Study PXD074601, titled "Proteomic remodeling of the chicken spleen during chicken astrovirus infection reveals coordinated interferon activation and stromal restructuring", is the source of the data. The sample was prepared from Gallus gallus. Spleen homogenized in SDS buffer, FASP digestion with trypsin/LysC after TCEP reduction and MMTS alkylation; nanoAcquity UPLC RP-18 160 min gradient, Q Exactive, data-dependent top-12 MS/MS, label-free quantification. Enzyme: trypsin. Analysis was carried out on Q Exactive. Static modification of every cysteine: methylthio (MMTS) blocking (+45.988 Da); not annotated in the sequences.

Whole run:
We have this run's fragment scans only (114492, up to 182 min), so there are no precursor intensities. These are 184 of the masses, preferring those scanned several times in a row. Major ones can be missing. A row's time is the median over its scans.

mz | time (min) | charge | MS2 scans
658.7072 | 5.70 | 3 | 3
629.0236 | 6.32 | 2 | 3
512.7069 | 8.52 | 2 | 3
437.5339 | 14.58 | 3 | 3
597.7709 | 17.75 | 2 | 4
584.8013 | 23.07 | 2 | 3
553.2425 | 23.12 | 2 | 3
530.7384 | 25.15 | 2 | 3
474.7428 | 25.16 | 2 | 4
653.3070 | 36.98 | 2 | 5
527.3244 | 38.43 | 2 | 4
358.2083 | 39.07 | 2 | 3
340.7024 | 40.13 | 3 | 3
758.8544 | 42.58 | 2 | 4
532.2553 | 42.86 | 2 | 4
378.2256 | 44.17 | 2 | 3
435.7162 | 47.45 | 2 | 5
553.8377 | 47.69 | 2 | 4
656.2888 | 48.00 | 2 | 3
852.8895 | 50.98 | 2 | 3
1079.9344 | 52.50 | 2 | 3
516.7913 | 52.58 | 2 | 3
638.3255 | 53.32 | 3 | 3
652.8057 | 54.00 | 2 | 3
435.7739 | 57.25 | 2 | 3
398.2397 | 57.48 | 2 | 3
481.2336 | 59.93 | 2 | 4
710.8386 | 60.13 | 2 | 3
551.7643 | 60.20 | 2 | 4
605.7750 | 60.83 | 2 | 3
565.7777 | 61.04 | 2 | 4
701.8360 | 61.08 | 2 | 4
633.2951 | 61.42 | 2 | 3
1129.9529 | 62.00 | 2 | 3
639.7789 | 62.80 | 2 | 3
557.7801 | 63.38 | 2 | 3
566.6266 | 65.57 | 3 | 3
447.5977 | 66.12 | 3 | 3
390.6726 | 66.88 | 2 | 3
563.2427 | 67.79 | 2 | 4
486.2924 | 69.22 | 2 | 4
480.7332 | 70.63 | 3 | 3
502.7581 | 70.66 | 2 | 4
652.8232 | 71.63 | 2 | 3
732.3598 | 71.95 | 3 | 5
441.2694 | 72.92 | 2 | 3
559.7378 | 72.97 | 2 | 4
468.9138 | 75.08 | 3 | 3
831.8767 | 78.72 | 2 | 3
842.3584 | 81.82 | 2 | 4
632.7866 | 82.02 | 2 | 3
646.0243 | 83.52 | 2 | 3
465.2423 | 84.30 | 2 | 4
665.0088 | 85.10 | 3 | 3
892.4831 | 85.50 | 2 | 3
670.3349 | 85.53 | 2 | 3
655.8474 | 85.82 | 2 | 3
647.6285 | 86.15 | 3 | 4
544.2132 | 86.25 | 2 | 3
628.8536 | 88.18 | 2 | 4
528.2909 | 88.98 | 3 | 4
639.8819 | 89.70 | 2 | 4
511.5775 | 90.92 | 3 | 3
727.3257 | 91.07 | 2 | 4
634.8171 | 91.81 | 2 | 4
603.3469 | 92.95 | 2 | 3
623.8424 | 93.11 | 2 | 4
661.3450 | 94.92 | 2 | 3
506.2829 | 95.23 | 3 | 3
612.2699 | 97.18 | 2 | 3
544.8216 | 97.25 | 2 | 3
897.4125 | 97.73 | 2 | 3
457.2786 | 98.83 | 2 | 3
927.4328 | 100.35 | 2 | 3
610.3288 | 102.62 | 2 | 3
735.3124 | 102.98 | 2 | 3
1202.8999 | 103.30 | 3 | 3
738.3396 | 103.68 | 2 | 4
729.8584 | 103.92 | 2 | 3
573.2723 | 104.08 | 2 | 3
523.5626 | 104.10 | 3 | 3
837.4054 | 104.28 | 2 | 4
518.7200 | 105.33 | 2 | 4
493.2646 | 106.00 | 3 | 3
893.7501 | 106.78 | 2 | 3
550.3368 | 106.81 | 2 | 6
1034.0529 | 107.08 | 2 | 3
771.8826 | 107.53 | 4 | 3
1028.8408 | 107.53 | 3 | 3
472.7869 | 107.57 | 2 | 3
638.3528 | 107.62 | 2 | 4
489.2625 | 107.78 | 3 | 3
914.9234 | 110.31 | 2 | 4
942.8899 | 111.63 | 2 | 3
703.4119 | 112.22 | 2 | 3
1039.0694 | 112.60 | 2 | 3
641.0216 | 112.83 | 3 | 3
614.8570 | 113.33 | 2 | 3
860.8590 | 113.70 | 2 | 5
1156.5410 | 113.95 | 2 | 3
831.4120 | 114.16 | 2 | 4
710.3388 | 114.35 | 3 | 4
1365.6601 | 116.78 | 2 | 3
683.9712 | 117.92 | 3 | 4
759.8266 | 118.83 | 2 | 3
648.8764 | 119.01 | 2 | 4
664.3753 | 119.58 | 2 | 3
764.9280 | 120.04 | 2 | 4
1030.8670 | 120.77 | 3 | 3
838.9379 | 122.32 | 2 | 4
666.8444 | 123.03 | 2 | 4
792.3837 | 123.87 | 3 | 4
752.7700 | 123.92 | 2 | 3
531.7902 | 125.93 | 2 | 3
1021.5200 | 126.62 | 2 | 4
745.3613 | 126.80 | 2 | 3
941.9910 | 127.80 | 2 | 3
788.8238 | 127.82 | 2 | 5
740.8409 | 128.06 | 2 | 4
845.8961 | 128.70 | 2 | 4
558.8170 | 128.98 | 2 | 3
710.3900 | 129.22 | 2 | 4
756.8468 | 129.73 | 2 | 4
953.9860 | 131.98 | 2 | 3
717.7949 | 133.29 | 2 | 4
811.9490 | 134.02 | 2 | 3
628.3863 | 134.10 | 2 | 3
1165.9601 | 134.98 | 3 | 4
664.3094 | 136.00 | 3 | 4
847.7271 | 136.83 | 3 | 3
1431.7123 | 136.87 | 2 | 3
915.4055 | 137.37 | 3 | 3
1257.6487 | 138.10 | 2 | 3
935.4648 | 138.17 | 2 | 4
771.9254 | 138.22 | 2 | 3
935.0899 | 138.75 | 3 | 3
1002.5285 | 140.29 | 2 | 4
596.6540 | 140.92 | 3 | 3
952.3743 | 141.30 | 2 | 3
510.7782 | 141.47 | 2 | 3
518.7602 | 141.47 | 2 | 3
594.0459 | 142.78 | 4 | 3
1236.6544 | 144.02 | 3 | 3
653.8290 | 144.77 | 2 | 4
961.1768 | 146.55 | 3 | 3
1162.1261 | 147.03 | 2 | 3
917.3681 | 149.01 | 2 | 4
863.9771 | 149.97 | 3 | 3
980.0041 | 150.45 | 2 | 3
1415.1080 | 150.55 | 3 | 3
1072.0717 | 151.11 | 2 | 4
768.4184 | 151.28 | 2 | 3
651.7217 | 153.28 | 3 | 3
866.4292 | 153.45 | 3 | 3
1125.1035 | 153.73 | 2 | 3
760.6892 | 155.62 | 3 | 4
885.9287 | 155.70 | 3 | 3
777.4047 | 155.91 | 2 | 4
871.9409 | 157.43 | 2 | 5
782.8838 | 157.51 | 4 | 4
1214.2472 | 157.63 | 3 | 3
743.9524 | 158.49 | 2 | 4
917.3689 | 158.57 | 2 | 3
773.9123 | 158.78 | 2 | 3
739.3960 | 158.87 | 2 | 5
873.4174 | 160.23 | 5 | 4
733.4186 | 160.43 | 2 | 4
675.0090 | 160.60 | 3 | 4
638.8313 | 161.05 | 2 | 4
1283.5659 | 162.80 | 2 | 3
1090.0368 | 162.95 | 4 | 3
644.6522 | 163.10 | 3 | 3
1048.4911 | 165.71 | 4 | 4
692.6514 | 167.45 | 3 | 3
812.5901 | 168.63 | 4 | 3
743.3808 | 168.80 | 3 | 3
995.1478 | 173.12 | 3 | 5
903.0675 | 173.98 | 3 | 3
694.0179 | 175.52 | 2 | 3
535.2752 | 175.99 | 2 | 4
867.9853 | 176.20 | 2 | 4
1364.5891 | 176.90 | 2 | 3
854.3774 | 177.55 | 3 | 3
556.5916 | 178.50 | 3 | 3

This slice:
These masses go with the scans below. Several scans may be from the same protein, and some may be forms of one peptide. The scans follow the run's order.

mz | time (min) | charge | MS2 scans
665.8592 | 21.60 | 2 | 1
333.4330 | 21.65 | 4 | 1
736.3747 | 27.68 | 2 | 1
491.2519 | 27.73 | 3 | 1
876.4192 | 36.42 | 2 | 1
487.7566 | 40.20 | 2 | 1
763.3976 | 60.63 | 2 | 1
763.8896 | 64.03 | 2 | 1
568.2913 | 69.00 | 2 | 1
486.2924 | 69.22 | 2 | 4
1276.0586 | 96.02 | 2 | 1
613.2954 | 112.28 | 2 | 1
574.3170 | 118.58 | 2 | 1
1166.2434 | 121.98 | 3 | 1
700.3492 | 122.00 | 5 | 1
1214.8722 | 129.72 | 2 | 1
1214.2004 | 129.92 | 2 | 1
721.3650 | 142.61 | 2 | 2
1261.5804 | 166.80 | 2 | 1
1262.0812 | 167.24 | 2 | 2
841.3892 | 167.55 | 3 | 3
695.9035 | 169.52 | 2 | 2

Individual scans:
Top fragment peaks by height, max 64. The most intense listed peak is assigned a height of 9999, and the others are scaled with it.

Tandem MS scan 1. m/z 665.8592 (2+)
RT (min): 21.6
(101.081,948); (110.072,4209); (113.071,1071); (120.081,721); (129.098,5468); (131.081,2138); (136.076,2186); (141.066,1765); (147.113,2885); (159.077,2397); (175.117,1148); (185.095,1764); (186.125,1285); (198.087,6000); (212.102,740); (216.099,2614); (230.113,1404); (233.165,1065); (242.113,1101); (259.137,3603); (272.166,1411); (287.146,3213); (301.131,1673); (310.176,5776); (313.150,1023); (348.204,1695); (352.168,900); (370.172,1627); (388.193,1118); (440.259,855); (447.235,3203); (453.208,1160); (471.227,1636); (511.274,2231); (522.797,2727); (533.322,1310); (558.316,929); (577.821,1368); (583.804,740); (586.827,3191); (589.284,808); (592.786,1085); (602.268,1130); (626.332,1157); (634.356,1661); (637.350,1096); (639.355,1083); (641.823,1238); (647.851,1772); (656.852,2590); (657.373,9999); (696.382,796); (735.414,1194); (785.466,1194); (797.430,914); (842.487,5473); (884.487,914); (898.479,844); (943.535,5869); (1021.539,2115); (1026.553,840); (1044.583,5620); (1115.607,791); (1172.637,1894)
Explained peaks:
- y1 +K, 147.113
- y2 +Y, 310.176
- y3 +H, 447.235
- y5 +PL, 657.373
- y6 +K, 785.466
- y7 +G, 842.487
- y8 +T, 943.535
- y9 +T, 1044.583
- y9(2+), 522.797
- y10(2+) +A, 558.316
- y11 +G, 1172.637
- y11(2+), 586.827
- y12(2+) +T, 637.350
- b2 +GT, 159.077
- b3 +G, 216.099
- b10, 884.487
- b11 +H, 1021.539
- b11(2+), 511.274
- y11-H2O(2+), 577.821
- b2-H2O, 141.066
- b3-H2O, 198.087
- b5-H2O, 370.172
- b12-H2O(2+), 583.804
- a2, 131.081
- parent-H2O(2+), 656.852
- internal-GK, 186.125
- internal-TGA-H2O, 212.102
- internal-TGA, 230.113
- internal-HY, 301.131
- internal-PLH, 348.204
- imm(H), 110.072
- imm(Y), 136.076
First choice: GTGATTGKPLHYK 0.99

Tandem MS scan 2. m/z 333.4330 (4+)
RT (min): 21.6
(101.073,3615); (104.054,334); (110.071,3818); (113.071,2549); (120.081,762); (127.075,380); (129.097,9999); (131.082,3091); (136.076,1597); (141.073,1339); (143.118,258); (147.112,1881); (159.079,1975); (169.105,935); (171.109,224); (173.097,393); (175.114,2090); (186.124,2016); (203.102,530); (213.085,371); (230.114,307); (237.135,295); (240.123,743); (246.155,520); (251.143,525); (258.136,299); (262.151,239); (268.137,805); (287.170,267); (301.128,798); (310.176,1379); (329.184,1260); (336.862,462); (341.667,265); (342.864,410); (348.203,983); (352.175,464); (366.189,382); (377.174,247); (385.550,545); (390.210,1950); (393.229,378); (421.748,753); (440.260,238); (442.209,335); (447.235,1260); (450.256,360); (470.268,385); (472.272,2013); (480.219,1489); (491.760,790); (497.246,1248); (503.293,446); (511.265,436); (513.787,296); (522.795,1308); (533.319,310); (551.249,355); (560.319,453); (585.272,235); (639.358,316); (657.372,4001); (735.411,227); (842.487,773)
Same neutral mass as scan 1, in a different charge state and at about the same time. Shared peaks include that scan's y1, y2, y3, y5, y7 and y9(2+).
Explained peaks:
- y1 +K, 147.112
- y2 +Y, 310.176
- y3 +H, 447.235
- y4 +L, 560.319
- y5 +P, 657.372
- y7 +GK, 842.487
- y7(2+), 421.748
- y8(2+) +T, 472.272
- y9(2+) +T, 522.795
- y9-H2O(2+), 513.787
- a2, 131.082
- internal-TGA, 230.114
- internal-TGK, 287.170
- internal-PLH, 348.203
- internal-PLHY, 511.265
- imm(H), 110.071
- imm(Y), 136.076
First choice: GTGATTGKPLHYK 0.99

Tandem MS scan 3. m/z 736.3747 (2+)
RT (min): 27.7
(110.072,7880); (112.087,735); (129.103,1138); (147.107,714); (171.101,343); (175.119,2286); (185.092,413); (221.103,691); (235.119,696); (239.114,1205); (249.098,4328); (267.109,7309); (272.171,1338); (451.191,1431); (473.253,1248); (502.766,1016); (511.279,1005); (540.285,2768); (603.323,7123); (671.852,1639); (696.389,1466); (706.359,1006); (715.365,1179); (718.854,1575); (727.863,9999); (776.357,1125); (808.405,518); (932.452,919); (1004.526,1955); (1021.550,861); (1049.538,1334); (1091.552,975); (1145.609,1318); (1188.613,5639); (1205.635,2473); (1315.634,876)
Explained peaks:
- y1 +R, 175.119
- y2 +P, 272.171
- y5 +PGN, 540.285
- y6 +R, 696.389
- y9 +PVE, 1021.550
- y9(2+), 511.279
- y11 +PS, 1205.635
- y11(2+), 603.323
- y12(2+) +H, 671.852
- b2 +[+42.0106]-SH, 267.109
- b4 +PS, 451.191
- b7 +PVE, 776.357
- b8 +R, 932.452
- y7-NH3, 808.405
- y9-NH3, 1004.526
- y9-NH3(2+), 502.766
- y10-NH3, 1091.552
- y11-NH3, 1188.613
- b2-H2O, 249.098
- a2, 239.114
- parent-NH3(2+), 727.863
- internal-PS, 185.092
- internal-HP, 235.119
- imm(H), 110.072
- imm(R-NH3), 112.087
First choice: [+42.0106]-SHPSPVERPGNPR 0.99

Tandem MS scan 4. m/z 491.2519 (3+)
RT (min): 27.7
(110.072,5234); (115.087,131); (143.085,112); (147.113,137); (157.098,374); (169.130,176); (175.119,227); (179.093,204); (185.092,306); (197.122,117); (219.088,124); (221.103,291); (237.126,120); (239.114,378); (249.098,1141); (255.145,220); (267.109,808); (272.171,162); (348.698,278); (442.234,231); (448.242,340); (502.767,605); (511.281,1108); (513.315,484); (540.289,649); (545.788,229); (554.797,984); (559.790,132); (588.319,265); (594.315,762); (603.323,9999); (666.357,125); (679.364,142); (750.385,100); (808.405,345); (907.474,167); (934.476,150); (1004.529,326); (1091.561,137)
Same neutral mass as scan 3, in a different charge state and at about the same time. Recurring here: scan 3's b2, y1, y2, y5, y9(2+) and y11(2+).
Explained peaks:
- y1 +R, 175.119
- y2 +P, 272.171
- y5 +PGN, 540.289
- y6(2+) +R, 348.698
- y9(2+) +PVE, 511.281
- y10(2+) +S, 554.797
- y11(2+) +P, 603.323
- b2 +[+42.0106]-SH, 267.109
- y2-NH3, 255.145
- y6-NH3, 679.364
- y7-NH3, 808.405
- y8-NH3, 907.474
- y9-NH3, 1004.529
- y9-NH3(2+), 502.767
- y10-NH3, 1091.561
- y10-H2O(2+), 545.788
- y11-H2O(2+), 594.315
- b2-H2O, 249.098
- a2, 239.114
- internal-PS-CO, 157.098
- internal-PS, 185.092
- internal-PSPVER, 666.357
- imm(H), 110.072
First choice: [+42.0106]-SHPSPVERPGNPR 0.99

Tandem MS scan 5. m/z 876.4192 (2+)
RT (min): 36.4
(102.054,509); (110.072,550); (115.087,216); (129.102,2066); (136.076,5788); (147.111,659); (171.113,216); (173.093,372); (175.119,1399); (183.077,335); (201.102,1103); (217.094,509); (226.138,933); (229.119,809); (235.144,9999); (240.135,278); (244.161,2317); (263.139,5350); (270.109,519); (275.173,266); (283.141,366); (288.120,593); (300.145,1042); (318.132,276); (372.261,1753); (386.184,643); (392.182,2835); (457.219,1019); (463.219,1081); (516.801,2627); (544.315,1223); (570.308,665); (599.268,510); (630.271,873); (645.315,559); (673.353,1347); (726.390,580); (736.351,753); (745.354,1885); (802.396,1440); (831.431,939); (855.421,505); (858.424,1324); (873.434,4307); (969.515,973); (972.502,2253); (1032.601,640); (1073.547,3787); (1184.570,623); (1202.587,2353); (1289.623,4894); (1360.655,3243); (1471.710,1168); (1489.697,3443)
Explained peaks:
- y1 +K, 147.111
- y3 +KP, 372.261
- y5 +GD, 544.315
- y6 +E, 673.353
- y7 +E, 802.396
- y8 +A, 873.434
- y9 +V, 972.502
- y10 +T, 1073.547
- y11 +E, 1202.587
- y12 +S, 1289.623
- y12(2+), 645.315
- y13 +A, 1360.655
- y14 +E, 1489.697
- y14(2+), 745.354
- b2 +YV, 263.139
- b3 +E, 392.182
- b4 +A, 463.219
- y1-H2O, 129.102
- y8-H2O, 855.421
- y11-H2O, 1184.570
- y14-H2O(2+), 736.351
- a2, 235.144
- internal-VA, 171.113
- internal-VE, 229.119
- internal-EAS-H2O, 270.109
- internal-EAS, 288.120
- internal-SET, 318.132
- imm(E), 102.054
- imm(Y), 136.076
First choice: YVEASETVAEEGDKPK 0.99

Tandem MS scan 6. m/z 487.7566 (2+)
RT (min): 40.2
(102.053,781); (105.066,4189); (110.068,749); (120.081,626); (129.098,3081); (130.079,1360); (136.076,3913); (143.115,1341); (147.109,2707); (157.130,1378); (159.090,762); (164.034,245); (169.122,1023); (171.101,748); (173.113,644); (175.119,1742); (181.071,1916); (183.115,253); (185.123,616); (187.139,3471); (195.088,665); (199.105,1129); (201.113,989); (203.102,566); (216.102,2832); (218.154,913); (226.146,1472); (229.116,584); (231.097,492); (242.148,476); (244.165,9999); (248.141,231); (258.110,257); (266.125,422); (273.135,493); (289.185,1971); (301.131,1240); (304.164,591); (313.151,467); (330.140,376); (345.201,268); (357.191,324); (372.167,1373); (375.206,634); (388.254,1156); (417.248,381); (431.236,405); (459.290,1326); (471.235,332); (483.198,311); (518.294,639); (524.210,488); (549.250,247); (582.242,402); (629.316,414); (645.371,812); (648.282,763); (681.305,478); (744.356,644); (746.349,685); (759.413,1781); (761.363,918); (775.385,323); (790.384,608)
Explained peaks:
- y3 +AAK, 289.185
- y4 +V, 388.254
- y5 +A, 459.290
- y6 +W, 645.371
- y7 +N, 759.413
- b3 +SQN, 330.140
- imm(W), 159.090
First choice: SQNWAVAAK 0.99

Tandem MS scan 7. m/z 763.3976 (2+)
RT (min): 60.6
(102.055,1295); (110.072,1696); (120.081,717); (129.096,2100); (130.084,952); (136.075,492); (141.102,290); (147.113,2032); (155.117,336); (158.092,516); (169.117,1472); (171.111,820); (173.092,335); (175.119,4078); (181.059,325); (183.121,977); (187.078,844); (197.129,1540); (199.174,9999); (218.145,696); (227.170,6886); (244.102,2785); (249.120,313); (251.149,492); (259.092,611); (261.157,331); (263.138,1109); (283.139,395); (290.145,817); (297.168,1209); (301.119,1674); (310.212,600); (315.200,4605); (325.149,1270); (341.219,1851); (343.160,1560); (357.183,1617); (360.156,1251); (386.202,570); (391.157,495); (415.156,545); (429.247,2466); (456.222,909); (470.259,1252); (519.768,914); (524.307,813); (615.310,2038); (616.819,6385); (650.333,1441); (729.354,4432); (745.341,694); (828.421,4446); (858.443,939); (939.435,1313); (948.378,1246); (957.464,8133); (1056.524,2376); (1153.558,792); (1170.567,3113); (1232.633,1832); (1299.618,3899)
Explained peaks:
- y1 +K, 147.113
- y3 +PA, 315.200
- y4 +N, 429.247
- y6 +GE, 615.310
- y7 +N, 729.354
- y8 +V, 828.421
- y9 +E, 957.464
- y10 +V, 1056.524
- y11 +N, 1170.567
- y12 +E, 1299.618
- b4, 470.259
- y1-NH3, 130.084
- y10-H2O(2+), 519.768
- y11-NH3, 1153.558
- internal-NPA, 283.139
- internal-ENV-H2O, 325.149
- internal-ENV, 343.160
- internal-NGEN, 415.156
- imm(E), 102.055
First choice: ILENVEVNGENPAK 0.99

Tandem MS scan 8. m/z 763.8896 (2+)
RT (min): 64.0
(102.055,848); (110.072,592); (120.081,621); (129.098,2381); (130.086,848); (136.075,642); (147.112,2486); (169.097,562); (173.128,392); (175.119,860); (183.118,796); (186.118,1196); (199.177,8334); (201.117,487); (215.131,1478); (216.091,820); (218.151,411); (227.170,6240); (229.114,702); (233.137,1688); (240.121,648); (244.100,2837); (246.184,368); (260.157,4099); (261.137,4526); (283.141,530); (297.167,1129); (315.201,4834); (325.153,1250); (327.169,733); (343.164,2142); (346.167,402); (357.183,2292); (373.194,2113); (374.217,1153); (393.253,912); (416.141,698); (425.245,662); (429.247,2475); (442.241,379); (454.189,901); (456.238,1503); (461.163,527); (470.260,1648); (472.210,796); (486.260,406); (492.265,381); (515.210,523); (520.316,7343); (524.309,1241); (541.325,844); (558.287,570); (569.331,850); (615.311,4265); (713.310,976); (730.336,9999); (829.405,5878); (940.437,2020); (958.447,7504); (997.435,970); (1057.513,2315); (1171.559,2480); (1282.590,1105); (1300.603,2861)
Compared with scan 7, the neutral mass is about 0.98 Da heavier. Recurring here: scan 7's b4, y1, y3, y4 and y6. Moved by the same mass: scan 7's y7 to 730.336, y8 to 829.405, y9 to 958.447, y10 to 1057.513, y11 to 1171.559.
Explained peaks:
- y1 +K, 147.112
- y2 +A, 218.151
- y3 +P, 315.201
- y4 +N, 429.247
- y5 +E, 558.287
- y6 +G, 615.311
- y7 +N[+0.9840], 730.336
- y8 +V, 829.405
- y9 +E, 958.447
- y10 +V, 1057.513
- y11 +N, 1171.559
- y12 +E, 1300.603
- b4, 470.260
- b5 +V, 569.331
- y1-NH3, 130.086
- y7-NH3, 713.310
- y9-H2O, 940.437
- y12-H2O, 1282.590
- a2, 199.177
- internal-PA, 169.097
- internal-NPA, 283.141
- internal-N[+0.9840]GEN, 416.141
- imm(E), 102.055
First choice: ILENVEVN[+0.9840]GENPAK 0.99

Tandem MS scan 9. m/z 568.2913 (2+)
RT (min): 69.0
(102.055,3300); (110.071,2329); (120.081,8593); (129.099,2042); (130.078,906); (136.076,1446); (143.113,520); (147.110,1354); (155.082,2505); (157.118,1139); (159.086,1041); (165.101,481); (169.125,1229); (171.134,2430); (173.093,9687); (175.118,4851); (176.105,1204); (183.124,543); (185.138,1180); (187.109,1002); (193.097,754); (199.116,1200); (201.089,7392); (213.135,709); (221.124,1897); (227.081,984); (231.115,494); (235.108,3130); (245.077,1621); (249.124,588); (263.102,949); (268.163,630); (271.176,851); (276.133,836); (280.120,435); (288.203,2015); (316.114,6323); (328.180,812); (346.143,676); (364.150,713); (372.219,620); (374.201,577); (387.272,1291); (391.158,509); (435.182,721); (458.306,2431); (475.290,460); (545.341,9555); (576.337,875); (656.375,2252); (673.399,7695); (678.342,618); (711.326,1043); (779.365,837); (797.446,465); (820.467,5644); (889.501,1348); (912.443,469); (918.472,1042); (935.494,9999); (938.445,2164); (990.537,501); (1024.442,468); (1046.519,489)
Explained peaks:
- y1 +R, 175.118
- y2 +L, 288.203
- y3 +V, 387.272
- y4 +A, 458.306
- y5 +S, 545.341
- y6 +Q, 673.399
- y7 +F, 820.467
- y8 +D, 935.494
- b2 +AE, 201.089
- b3 +D, 316.114
- y2-NH3, 271.176
- y6-NH3, 656.375
- y8-NH3, 918.472
- y9-H2O, 1046.519
- a2, 173.093
- internal-DF-CO, 235.108
- internal-ED, 245.077
- internal-DF, 263.102
- internal-FQ, 276.133
- internal-DFQ, 391.158
- imm(E), 102.055
- imm(F), 120.081
First choice: AEDFQSAVLR 0.99

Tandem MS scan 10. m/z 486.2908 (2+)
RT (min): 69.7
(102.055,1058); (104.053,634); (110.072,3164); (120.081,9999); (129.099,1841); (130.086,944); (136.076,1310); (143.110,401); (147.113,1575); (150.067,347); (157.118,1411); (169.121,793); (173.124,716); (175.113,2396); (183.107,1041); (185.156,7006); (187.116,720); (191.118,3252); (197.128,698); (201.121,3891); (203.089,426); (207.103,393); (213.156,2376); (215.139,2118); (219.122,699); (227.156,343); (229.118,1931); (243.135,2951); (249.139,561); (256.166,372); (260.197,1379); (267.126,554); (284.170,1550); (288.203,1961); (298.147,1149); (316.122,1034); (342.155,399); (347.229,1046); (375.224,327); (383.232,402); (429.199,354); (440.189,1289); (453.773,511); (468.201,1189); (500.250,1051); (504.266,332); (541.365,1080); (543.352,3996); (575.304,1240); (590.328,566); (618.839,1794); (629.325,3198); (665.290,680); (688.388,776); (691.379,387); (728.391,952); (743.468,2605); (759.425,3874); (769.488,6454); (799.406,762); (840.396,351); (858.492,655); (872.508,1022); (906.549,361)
Explained peaks:
- y1 +K, 147.113
- y2 +I, 260.197
- y3 +D, 375.224
- y4 +E, 504.266
- y5 +A, 575.304
- y6 +I, 688.388
- y7 +A, 759.425
- y8 +V, 858.492
- y1-NH3, 130.086
- imm(E), 102.055
First choice: IVAIAEDIK 0.90

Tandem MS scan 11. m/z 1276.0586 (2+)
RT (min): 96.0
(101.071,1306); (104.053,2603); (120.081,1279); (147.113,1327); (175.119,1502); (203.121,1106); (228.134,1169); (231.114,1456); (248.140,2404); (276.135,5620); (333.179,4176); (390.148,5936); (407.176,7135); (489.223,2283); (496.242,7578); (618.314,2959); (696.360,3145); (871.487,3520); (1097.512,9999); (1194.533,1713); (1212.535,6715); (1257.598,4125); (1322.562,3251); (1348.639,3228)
Explained peaks:
- y1 +K, 147.113
- y3 +GE, 333.179
- y4 +Y, 496.242
- y6 +SI, 696.360
- y11, 1097.512
- y12 +N[+0.9840], 1212.535
- b2 +QF, 276.135
- b3 +M, 407.176
- y12-H2O, 1194.533
- b3-NH3, 390.148
- b4-NH3, 489.223
- b12-NH3, 1322.562
- a1, 101.071
- a2, 248.140
- internal-VQ, 228.134
- imm(M), 104.053
- imm(F), 120.081
First choice: QFMVQGGDFSNQN[+0.9840]GTGGESIYGEK 0.85

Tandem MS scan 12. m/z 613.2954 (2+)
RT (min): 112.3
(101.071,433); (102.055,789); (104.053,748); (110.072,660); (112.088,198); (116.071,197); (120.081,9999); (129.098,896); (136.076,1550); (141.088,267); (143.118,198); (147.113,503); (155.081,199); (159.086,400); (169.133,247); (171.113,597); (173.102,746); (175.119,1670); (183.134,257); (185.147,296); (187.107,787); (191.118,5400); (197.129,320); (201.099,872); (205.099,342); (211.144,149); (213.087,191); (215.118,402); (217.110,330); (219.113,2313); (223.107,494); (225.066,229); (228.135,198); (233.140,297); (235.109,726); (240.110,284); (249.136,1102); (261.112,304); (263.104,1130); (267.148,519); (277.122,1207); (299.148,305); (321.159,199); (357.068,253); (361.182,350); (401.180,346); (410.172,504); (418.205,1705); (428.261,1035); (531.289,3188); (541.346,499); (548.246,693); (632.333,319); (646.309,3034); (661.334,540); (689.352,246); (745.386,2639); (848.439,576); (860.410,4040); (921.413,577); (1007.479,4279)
Explained peaks:
- y1 +R, 175.119
- y3 +GE, 361.182
- y4 +G, 418.205
- y5 +I, 531.289
- y6 +D, 646.309
- y7 +V, 745.386
- y8 +D, 860.410
- y9 +F, 1007.479
- b2 +AF, 219.113
- y4-NH3, 401.180
- a2, 191.118
- internal-IG-CO, 143.118
- internal-IG, 171.113
- internal-IGG, 228.135
- internal-FD-CO, 235.109
- internal-FD, 263.104
- internal-FFD, 410.172
- imm(E), 102.055
- imm(R-NH3), 112.088
- imm(F), 120.081
First choice: AFFDVDIGGER 0.99

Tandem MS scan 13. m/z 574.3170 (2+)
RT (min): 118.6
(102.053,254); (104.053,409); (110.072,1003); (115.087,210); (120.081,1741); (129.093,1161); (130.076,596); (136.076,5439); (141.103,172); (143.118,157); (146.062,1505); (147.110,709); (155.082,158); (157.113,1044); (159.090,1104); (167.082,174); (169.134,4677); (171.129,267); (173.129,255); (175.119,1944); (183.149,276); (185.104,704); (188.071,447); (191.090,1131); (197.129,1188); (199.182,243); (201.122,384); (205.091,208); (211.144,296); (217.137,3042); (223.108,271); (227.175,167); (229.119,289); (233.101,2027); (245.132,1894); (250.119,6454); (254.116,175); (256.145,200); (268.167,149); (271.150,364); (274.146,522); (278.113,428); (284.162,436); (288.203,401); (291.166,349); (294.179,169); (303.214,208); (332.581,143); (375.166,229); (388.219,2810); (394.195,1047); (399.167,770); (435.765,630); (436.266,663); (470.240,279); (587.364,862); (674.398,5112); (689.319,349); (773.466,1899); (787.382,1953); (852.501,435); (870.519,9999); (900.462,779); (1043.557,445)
Explained peaks:
- y1 +R, 175.119
- y2 +I, 288.203
- y4 +WL, 587.364
- y5 +S, 674.398
- y6 +V, 773.466
- y7 +P, 870.519
- y7(2+), 435.765
- b2 +NY, 278.113
- b3 +P, 375.166
- y7-H2O, 852.501
- a2, 250.119
- internal-PV-CO, 169.134
- internal-PV, 197.129
- internal-LI-CO, 199.182
- internal-LI, 227.175
- internal-PVS, 284.162
- internal-PVSW, 470.240
- imm(Y), 136.076
- imm(W), 159.090
- y7(2+)+i, 436.266
First choice: NYPVSWLIR 0.99

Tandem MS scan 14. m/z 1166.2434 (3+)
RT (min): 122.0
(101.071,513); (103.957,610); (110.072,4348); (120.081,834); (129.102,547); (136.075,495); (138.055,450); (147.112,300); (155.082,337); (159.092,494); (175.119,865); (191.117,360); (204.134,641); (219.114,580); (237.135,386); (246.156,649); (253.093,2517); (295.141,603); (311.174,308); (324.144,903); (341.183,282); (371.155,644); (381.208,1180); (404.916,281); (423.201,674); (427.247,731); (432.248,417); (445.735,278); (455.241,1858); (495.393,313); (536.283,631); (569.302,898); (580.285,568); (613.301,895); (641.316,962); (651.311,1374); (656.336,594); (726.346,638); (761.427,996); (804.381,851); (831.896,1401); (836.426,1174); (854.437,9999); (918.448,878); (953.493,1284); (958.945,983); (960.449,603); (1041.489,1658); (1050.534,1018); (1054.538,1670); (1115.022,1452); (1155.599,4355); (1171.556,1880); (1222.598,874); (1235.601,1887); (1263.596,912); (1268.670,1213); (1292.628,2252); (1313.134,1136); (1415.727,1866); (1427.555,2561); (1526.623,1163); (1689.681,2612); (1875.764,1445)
Explained peaks:
- y1 +K, 147.112
- y2 +G, 204.134
- y4 +LD, 432.248
- y5 +H, 569.302
- y6 +S, 656.336
- y8 +PT, 854.437
- y9 +V, 953.493
- y10 +T, 1054.538
- y11 +T, 1155.599
- y12 +I, 1268.670
- y13 +F, 1415.727
- b2 +HD, 253.093
- b7, 761.427
- b10 +SMA, 1050.534
- b12 +NA, 1235.601
- b13 +G, 1292.628
- b17(2+), 831.896
- b21(2+), 1041.489
- b22(2+) +F, 1115.022
- b23(2+) +I, 1171.556
- y1-H2O, 129.102
- y8-H2O, 836.426
- b20-H2O(2+), 958.945
- b25-H2O(2+), 1263.596
- b26-H2O(2+), 1313.134
- internal-PG, 155.082
- internal-FF, 295.141
- internal-DKP, 341.183
- internal-PGTN[+0.9840], 371.155
- internal-QFF, 423.201
- internal-QFFI, 536.283
- internal-PTSHLD, 651.311
- imm(Q), 101.071
- imm(H), 110.072
- imm(F), 120.081
First choice: HDKPGLLSMANAGPGTN[+0.9840]GSQFFITTVPTSHLDGK 0.99

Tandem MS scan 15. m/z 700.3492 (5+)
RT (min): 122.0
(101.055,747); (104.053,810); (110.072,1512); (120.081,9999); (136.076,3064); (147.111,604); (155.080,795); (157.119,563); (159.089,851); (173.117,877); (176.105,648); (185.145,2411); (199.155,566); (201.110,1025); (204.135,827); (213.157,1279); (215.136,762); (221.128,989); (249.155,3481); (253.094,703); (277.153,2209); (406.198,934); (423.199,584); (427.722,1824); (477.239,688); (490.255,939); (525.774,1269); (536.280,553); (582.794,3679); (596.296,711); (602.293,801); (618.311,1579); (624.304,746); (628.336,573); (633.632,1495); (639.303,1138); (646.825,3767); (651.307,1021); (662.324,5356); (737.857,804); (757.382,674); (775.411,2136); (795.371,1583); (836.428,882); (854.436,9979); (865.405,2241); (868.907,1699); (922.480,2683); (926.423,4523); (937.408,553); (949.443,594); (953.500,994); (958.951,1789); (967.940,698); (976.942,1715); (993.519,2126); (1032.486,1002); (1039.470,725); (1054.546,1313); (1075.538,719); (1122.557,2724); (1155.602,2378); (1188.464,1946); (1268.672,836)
Explained peaks:
- y1 +K, 147.111
- y2 +G, 204.135
- y7, 757.382
- y8 +P, 854.436
- y8(2+), 427.722
- y9 +V, 953.500
- y10 +T, 1054.546
- y11 +T, 1155.602
- y12 +I, 1268.672
- b2 +HD, 253.094
- b9(2+), 490.255
- b10(2+) +A, 525.774
- b11(2+) +N, 582.794
- b12(2+) +A, 618.311
- b13(2+) +G, 646.825
- b20(2+), 967.940
- y6-NH3, 639.303
- y8-H2O, 836.428
- y22-H2O(2+), 1122.557
- b20-H2O(2+), 958.951
- b21-H2O(2+), 1032.486
- internal-PG, 155.080
- internal-QFF, 423.199
- internal-PTSHL, 536.280
- internal-PTSHLD, 651.307
- imm(M), 104.053
- imm(H), 110.072
- imm(F), 120.081
First choice: HDKPGLLSMANAGPGTN[+0.9840]GSQFFITTVPTSHLDGK at M+1 0.85

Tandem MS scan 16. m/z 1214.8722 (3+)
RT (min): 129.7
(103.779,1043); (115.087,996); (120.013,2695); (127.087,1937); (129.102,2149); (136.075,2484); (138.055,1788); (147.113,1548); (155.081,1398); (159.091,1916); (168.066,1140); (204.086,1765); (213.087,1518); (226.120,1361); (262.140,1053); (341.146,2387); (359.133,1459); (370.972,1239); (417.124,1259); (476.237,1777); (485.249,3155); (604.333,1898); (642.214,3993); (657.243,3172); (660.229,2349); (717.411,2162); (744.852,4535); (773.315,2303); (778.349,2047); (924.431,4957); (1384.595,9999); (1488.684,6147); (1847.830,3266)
Explained peaks:
- y1 +K, 147.113
- y2 +D, 262.140
- y4 +DV, 476.237
- y5 +K, 604.333
- y6 +L, 717.411
- y13, 1488.684
- y13(2+), 744.852
- y16 +PDF, 1847.830
- y16(2+), 924.431
- y25(2+), 1384.595
- b4, 417.124
- b6 +WG, 660.229
- b7 +I, 773.315
- y1-H2O, 129.102
- b6-H2O, 642.214
- internal-PD, 213.087
- internal-PQ, 226.120
- internal-PQD, 341.146
- internal-DWG, 359.133
- imm(Y), 136.075
- imm(W), 159.091
First choice: EGDDWGIVPQDGSGDTYPDFPEDSDIDLKDVDK at M+3 0.90

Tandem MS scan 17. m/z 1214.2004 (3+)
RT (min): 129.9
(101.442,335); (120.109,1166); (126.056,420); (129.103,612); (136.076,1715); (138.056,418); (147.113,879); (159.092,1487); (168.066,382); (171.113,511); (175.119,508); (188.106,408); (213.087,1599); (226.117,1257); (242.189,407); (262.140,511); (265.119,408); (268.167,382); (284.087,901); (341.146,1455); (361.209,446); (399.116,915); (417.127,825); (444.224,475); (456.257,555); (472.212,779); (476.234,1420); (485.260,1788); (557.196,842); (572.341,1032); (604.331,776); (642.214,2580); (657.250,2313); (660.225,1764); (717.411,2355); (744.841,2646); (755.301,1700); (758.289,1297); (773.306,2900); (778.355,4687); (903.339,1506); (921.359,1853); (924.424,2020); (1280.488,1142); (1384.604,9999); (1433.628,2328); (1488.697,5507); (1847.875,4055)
Explained peaks:
- y1 +K, 147.113
- y2 +D, 262.140
- y3 +V, 361.209
- y4 +D, 476.234
- y5 +K, 604.331
- y6 +L, 717.411
- y13, 1488.697
- y16 +PDF, 1847.875
- y16(2+), 924.424
- y25(2+), 1384.604
- b4, 417.127
- b6 +WG, 660.225
- b7 +I, 773.306
- y1-H2O, 129.103
- b3-H2O, 284.087
- b4-H2O, 399.116
- b6-H2O, 642.214
- b7-H2O, 755.301
- internal-GI, 171.113
- internal-PD, 213.087
- internal-PQ, 226.117
- internal-TY, 265.119
- internal-PQD, 341.146
- internal-WGIV, 456.257
- imm(Y), 136.076
- imm(W), 159.092
First choice: EGDDWGIVPQDGSGDTYPDFPEDSDIDLKDVDK at M+1 0.90

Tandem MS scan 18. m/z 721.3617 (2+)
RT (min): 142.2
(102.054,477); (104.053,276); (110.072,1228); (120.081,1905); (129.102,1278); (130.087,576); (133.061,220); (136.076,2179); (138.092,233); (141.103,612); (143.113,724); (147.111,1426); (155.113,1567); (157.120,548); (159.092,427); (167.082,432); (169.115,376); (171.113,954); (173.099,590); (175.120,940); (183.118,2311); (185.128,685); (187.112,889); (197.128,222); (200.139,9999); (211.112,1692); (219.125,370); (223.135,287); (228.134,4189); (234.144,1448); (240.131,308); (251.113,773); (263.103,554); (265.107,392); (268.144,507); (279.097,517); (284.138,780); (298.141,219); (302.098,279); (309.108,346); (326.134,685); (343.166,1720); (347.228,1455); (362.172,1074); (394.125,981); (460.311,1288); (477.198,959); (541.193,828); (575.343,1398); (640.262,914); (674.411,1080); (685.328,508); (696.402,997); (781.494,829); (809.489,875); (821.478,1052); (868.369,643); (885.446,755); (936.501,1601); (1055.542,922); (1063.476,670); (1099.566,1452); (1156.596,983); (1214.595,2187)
Explained peaks:
- y1 +K, 147.111
- y2 +S, 234.144
- y3 +L, 347.228
- y4 +I, 460.311
- y5 +D, 575.343
- y6 +V, 674.411
- y7 +F, 821.478
- y8 +D, 936.501
- y9 +Y, 1099.566
- y10 +D, 1214.595
- b2 +NL, 228.134
- b3 +D, 343.166
- y1-H2O, 129.102
- y1-NH3, 130.087
- b3-NH3, 326.134
- a2, 200.139
- internal-DF, 263.103
- internal-DY, 279.097
- internal-DFV, 362.172
- internal-DYD, 394.125
- internal-DFVD, 477.198
- internal-DYDF, 541.193
- imm(F), 120.081
- imm(Y), 136.076
First choice: NLDYDFVDILSK 0.99

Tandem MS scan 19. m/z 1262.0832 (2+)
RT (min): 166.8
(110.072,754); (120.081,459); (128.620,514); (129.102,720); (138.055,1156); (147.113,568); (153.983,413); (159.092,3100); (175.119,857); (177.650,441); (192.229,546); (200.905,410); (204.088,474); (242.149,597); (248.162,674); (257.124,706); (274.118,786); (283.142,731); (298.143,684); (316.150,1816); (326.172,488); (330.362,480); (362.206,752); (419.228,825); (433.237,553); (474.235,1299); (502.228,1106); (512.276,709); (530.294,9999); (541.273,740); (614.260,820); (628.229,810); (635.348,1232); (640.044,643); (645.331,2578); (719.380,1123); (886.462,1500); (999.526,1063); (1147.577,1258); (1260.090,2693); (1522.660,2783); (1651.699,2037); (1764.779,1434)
Explained peaks:
- y1 +K, 147.113
- y2 +T, 248.162
- y3 +N, 362.206
- y4 +A, 433.237
- y5 +P, 530.294
- y6 +D, 645.331
- y8 +QI, 886.462
- y14, 1522.660
- y15 +E, 1651.699
- b3 +LSD, 316.150
- b4 +W, 502.228
- b16, 1764.779
- y1-H2O, 129.102
- y5-H2O, 512.276
- b3-H2O, 298.143
- a4, 474.235
- internal-LQ, 242.149
- internal-QGA, 257.124
- internal-PAN, 283.142
- internal-IDP, 326.172
- imm(W), 159.092
First choice: LSDWQGAIESCSEALQIDPANTK at M+1 0.99

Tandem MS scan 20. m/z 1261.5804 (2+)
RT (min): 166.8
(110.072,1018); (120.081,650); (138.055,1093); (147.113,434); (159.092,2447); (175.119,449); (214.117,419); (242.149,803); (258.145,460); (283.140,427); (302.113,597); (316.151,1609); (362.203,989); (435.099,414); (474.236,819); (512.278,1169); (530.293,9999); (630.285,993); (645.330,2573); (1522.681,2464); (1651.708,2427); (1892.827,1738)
Explained peaks:
- y1 +K, 147.113
- y3 +NT, 362.203
- y5 +PA, 530.293
- y6 +D, 645.330
- y14, 1522.681
- y15 +E, 1651.708
- b3 +LSD, 316.151
- b5 +WQ, 630.285
- y5-H2O, 512.278
- internal-LQ, 242.149
- internal-PAN, 283.140
- internal-DW, 302.113
- imm(W), 159.092
First choice: LSDWQGAIESCSEALQIDPANTK 0.90

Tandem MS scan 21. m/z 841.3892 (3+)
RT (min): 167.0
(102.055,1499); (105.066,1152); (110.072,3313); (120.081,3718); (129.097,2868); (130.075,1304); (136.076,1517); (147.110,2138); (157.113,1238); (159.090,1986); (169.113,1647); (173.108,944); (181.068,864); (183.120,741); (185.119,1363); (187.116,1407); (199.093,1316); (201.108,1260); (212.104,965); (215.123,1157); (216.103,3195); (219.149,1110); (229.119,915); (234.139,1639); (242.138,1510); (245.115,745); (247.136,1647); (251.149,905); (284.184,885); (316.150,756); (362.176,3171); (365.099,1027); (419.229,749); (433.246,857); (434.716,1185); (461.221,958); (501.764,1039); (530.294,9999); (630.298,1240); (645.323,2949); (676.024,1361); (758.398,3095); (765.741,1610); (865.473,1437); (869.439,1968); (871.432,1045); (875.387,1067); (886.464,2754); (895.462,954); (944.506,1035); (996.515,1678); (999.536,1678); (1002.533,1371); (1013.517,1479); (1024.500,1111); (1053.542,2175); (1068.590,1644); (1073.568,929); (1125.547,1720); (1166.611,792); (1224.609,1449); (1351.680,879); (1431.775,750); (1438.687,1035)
The same neutral mass as scan 20, in a different charge state and at about the same time. Shared peaks include that scan's b3, b5, y5 and y6.
Explained peaks:
- y4, 433.246
- y5 +P, 530.294
- y6 +D, 645.323
- y7 +I, 758.398
- y8 +Q, 886.464
- y9 +L, 999.536
- b3 +LSD, 316.150
- b5 +WQ, 630.298
- b8 +GAI, 871.432
- y8-NH3, 869.439
- y10-NH3, 1053.542
- imm(E), 102.055
- imm(W), 159.090
First choice: LSDWQGAIESCSEALQIDPANTK 0.90

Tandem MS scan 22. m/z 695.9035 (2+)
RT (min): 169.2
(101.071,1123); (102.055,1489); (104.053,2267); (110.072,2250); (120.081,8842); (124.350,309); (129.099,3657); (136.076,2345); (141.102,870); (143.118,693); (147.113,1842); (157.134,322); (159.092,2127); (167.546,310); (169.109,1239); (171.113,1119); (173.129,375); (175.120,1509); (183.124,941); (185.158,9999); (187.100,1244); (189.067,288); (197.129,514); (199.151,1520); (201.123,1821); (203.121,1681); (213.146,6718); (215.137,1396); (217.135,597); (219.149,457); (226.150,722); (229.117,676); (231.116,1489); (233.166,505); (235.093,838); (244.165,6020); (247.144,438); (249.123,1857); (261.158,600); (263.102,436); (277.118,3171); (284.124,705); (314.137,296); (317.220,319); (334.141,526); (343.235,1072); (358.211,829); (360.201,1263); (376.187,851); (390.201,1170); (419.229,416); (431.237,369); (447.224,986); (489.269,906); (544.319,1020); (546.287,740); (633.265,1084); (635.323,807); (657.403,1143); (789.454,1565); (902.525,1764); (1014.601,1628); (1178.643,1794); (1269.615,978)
Explained peaks:
- y1 +K, 147.113
- y2 +P, 244.165
- y3 +V, 343.235
- y7, 789.454
- y8 +L, 902.525
- y10 +FE, 1178.643
- b4, 489.269
- internal-FAD, 334.141
- internal-VFE, 376.187
- internal-FEL, 390.201
- internal-LFAD, 447.224
- imm(E), 102.055
- imm(F), 120.081
First choice: IVFELFADIVPK 0.99

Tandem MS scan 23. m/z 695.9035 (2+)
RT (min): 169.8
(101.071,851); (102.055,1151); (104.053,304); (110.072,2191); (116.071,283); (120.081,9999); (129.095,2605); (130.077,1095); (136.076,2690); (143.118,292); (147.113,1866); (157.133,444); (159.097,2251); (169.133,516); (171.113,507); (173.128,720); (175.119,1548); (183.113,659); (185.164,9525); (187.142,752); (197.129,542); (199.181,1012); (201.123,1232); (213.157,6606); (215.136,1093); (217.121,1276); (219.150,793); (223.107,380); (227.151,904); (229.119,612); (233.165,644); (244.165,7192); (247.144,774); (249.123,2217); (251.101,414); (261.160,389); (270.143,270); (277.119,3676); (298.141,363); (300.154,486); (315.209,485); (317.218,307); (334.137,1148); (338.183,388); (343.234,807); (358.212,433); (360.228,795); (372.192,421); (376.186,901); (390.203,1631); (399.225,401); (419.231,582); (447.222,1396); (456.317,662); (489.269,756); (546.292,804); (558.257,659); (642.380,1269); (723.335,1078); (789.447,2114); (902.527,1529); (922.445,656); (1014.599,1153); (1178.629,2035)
Same precursor as scan 22. Shared peaks include scan 22's b4, y1, y2, y3, y7, y8 and y10.
Explained peaks:
- y1 +K, 147.113
- y2 +P, 244.165
- y3 +V, 343.234
- y4 +I, 456.317
- y6 +AD, 642.380
- y7 +F, 789.447
- y8 +L, 902.527
- y10 +FE, 1178.629
- b2 +IV, 213.157
- b3 +F, 360.228
- b4 +E, 489.269
- a2, 185.164
- internal-VP-CO, 169.133
- internal-VP, 197.129
- internal-DI-CO, 201.123
- internal-VF-CO, 219.150
- internal-DI, 229.119
- internal-LF-CO, 233.165
- internal-VF, 247.144
- internal-FE-CO, 249.123
- internal-LF, 261.160
- internal-FE, 277.119
- internal-ADI, 300.154
- internal-FAD, 334.137
- internal-FEL-H2O, 372.192
- internal-VFE, 376.186
- internal-FEL, 390.203
- internal-ADIV, 399.225
- internal-LFAD, 447.222
- imm(E), 102.055
- imm(F), 120.081
First choice: IVFELFADIVPK 0.99

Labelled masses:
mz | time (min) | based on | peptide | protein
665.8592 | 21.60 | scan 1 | GTGATTGKPLHYK | PPID
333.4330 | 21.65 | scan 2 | GTGATTGKPLHYK | PPID
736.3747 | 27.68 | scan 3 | [+42.0106]-SHPSPVERPGNPR | PPID
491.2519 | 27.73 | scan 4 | [+42.0106]-SHPSPVERPGNPR | PPID
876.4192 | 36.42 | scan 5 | YVEASETVAEEGDKPK | PPID
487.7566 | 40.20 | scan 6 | SQNWAVAAK | PPID
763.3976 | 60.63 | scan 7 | ILENVEVNGENPAK | PPID
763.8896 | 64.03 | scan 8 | ILENVEVN[+0.9840]GENPAK | PPID
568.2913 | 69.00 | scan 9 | AEDFQSAVLR | NAAA
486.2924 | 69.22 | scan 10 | IVAIAEDIK | PPID
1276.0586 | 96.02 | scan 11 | QFMVQGGDFSNQN[+0.9840]GTGGESIYGEK | PPID
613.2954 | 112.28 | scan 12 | AFFDVDIGGER | PPID
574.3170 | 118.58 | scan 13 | NYPVSWLIR | NAAA
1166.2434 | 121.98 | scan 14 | HDKPGLLSMANAGPGTN[+0.9840]GSQFFITTVPTSHLDGK | PPID
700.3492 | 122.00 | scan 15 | HDKPGLLSMANAGPGTN[+0.9840]GSQFFITTVPTSHLDGK at M+1 | PPID
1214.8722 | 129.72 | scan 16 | EGDDWGIVPQDGSGDTYPDFPEDSDIDLKDVDK at M+3 | PPID
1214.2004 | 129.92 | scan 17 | EGDDWGIVPQDGSGDTYPDFPEDSDIDLKDVDK at M+1 | PPID
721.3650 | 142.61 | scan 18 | NLDYDFVDILSK | NAAA
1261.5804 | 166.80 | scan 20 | LSDWQGAIESCSEALQIDPANTK | PPID
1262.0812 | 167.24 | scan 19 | LSDWQGAIESCSEALQIDPANTK at M+1 | PPID
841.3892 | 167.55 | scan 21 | LSDWQGAIESCSEALQIDPANTK | PPID
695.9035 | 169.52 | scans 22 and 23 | IVFELFADIVPK | PPID

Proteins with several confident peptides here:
- Scans 1, 2, 3, 4, 5, 6, 7, 8, 10, 11, 12, 14, 15, 16, 17, 19, 20, 21, 22 and 23: 12 peptides of Peptidyl-prolyl cis-trans isomerase D (PPID, E1BXG9). These scans cover residues 2-14, 18-28, 32-43, 57-69, 79-102, 112-145, 161-174, 186-227, 236-244, 252-267 and 286-308 of its 370 residues.
- Scans 9, 13 and 18: 3 peptides of N-acylethanolamine-hydrolyzing acid amidase (NAAA, F1NCS3). These scans cover residues 141-152, 211-219 and 225-234 of its 358 residues.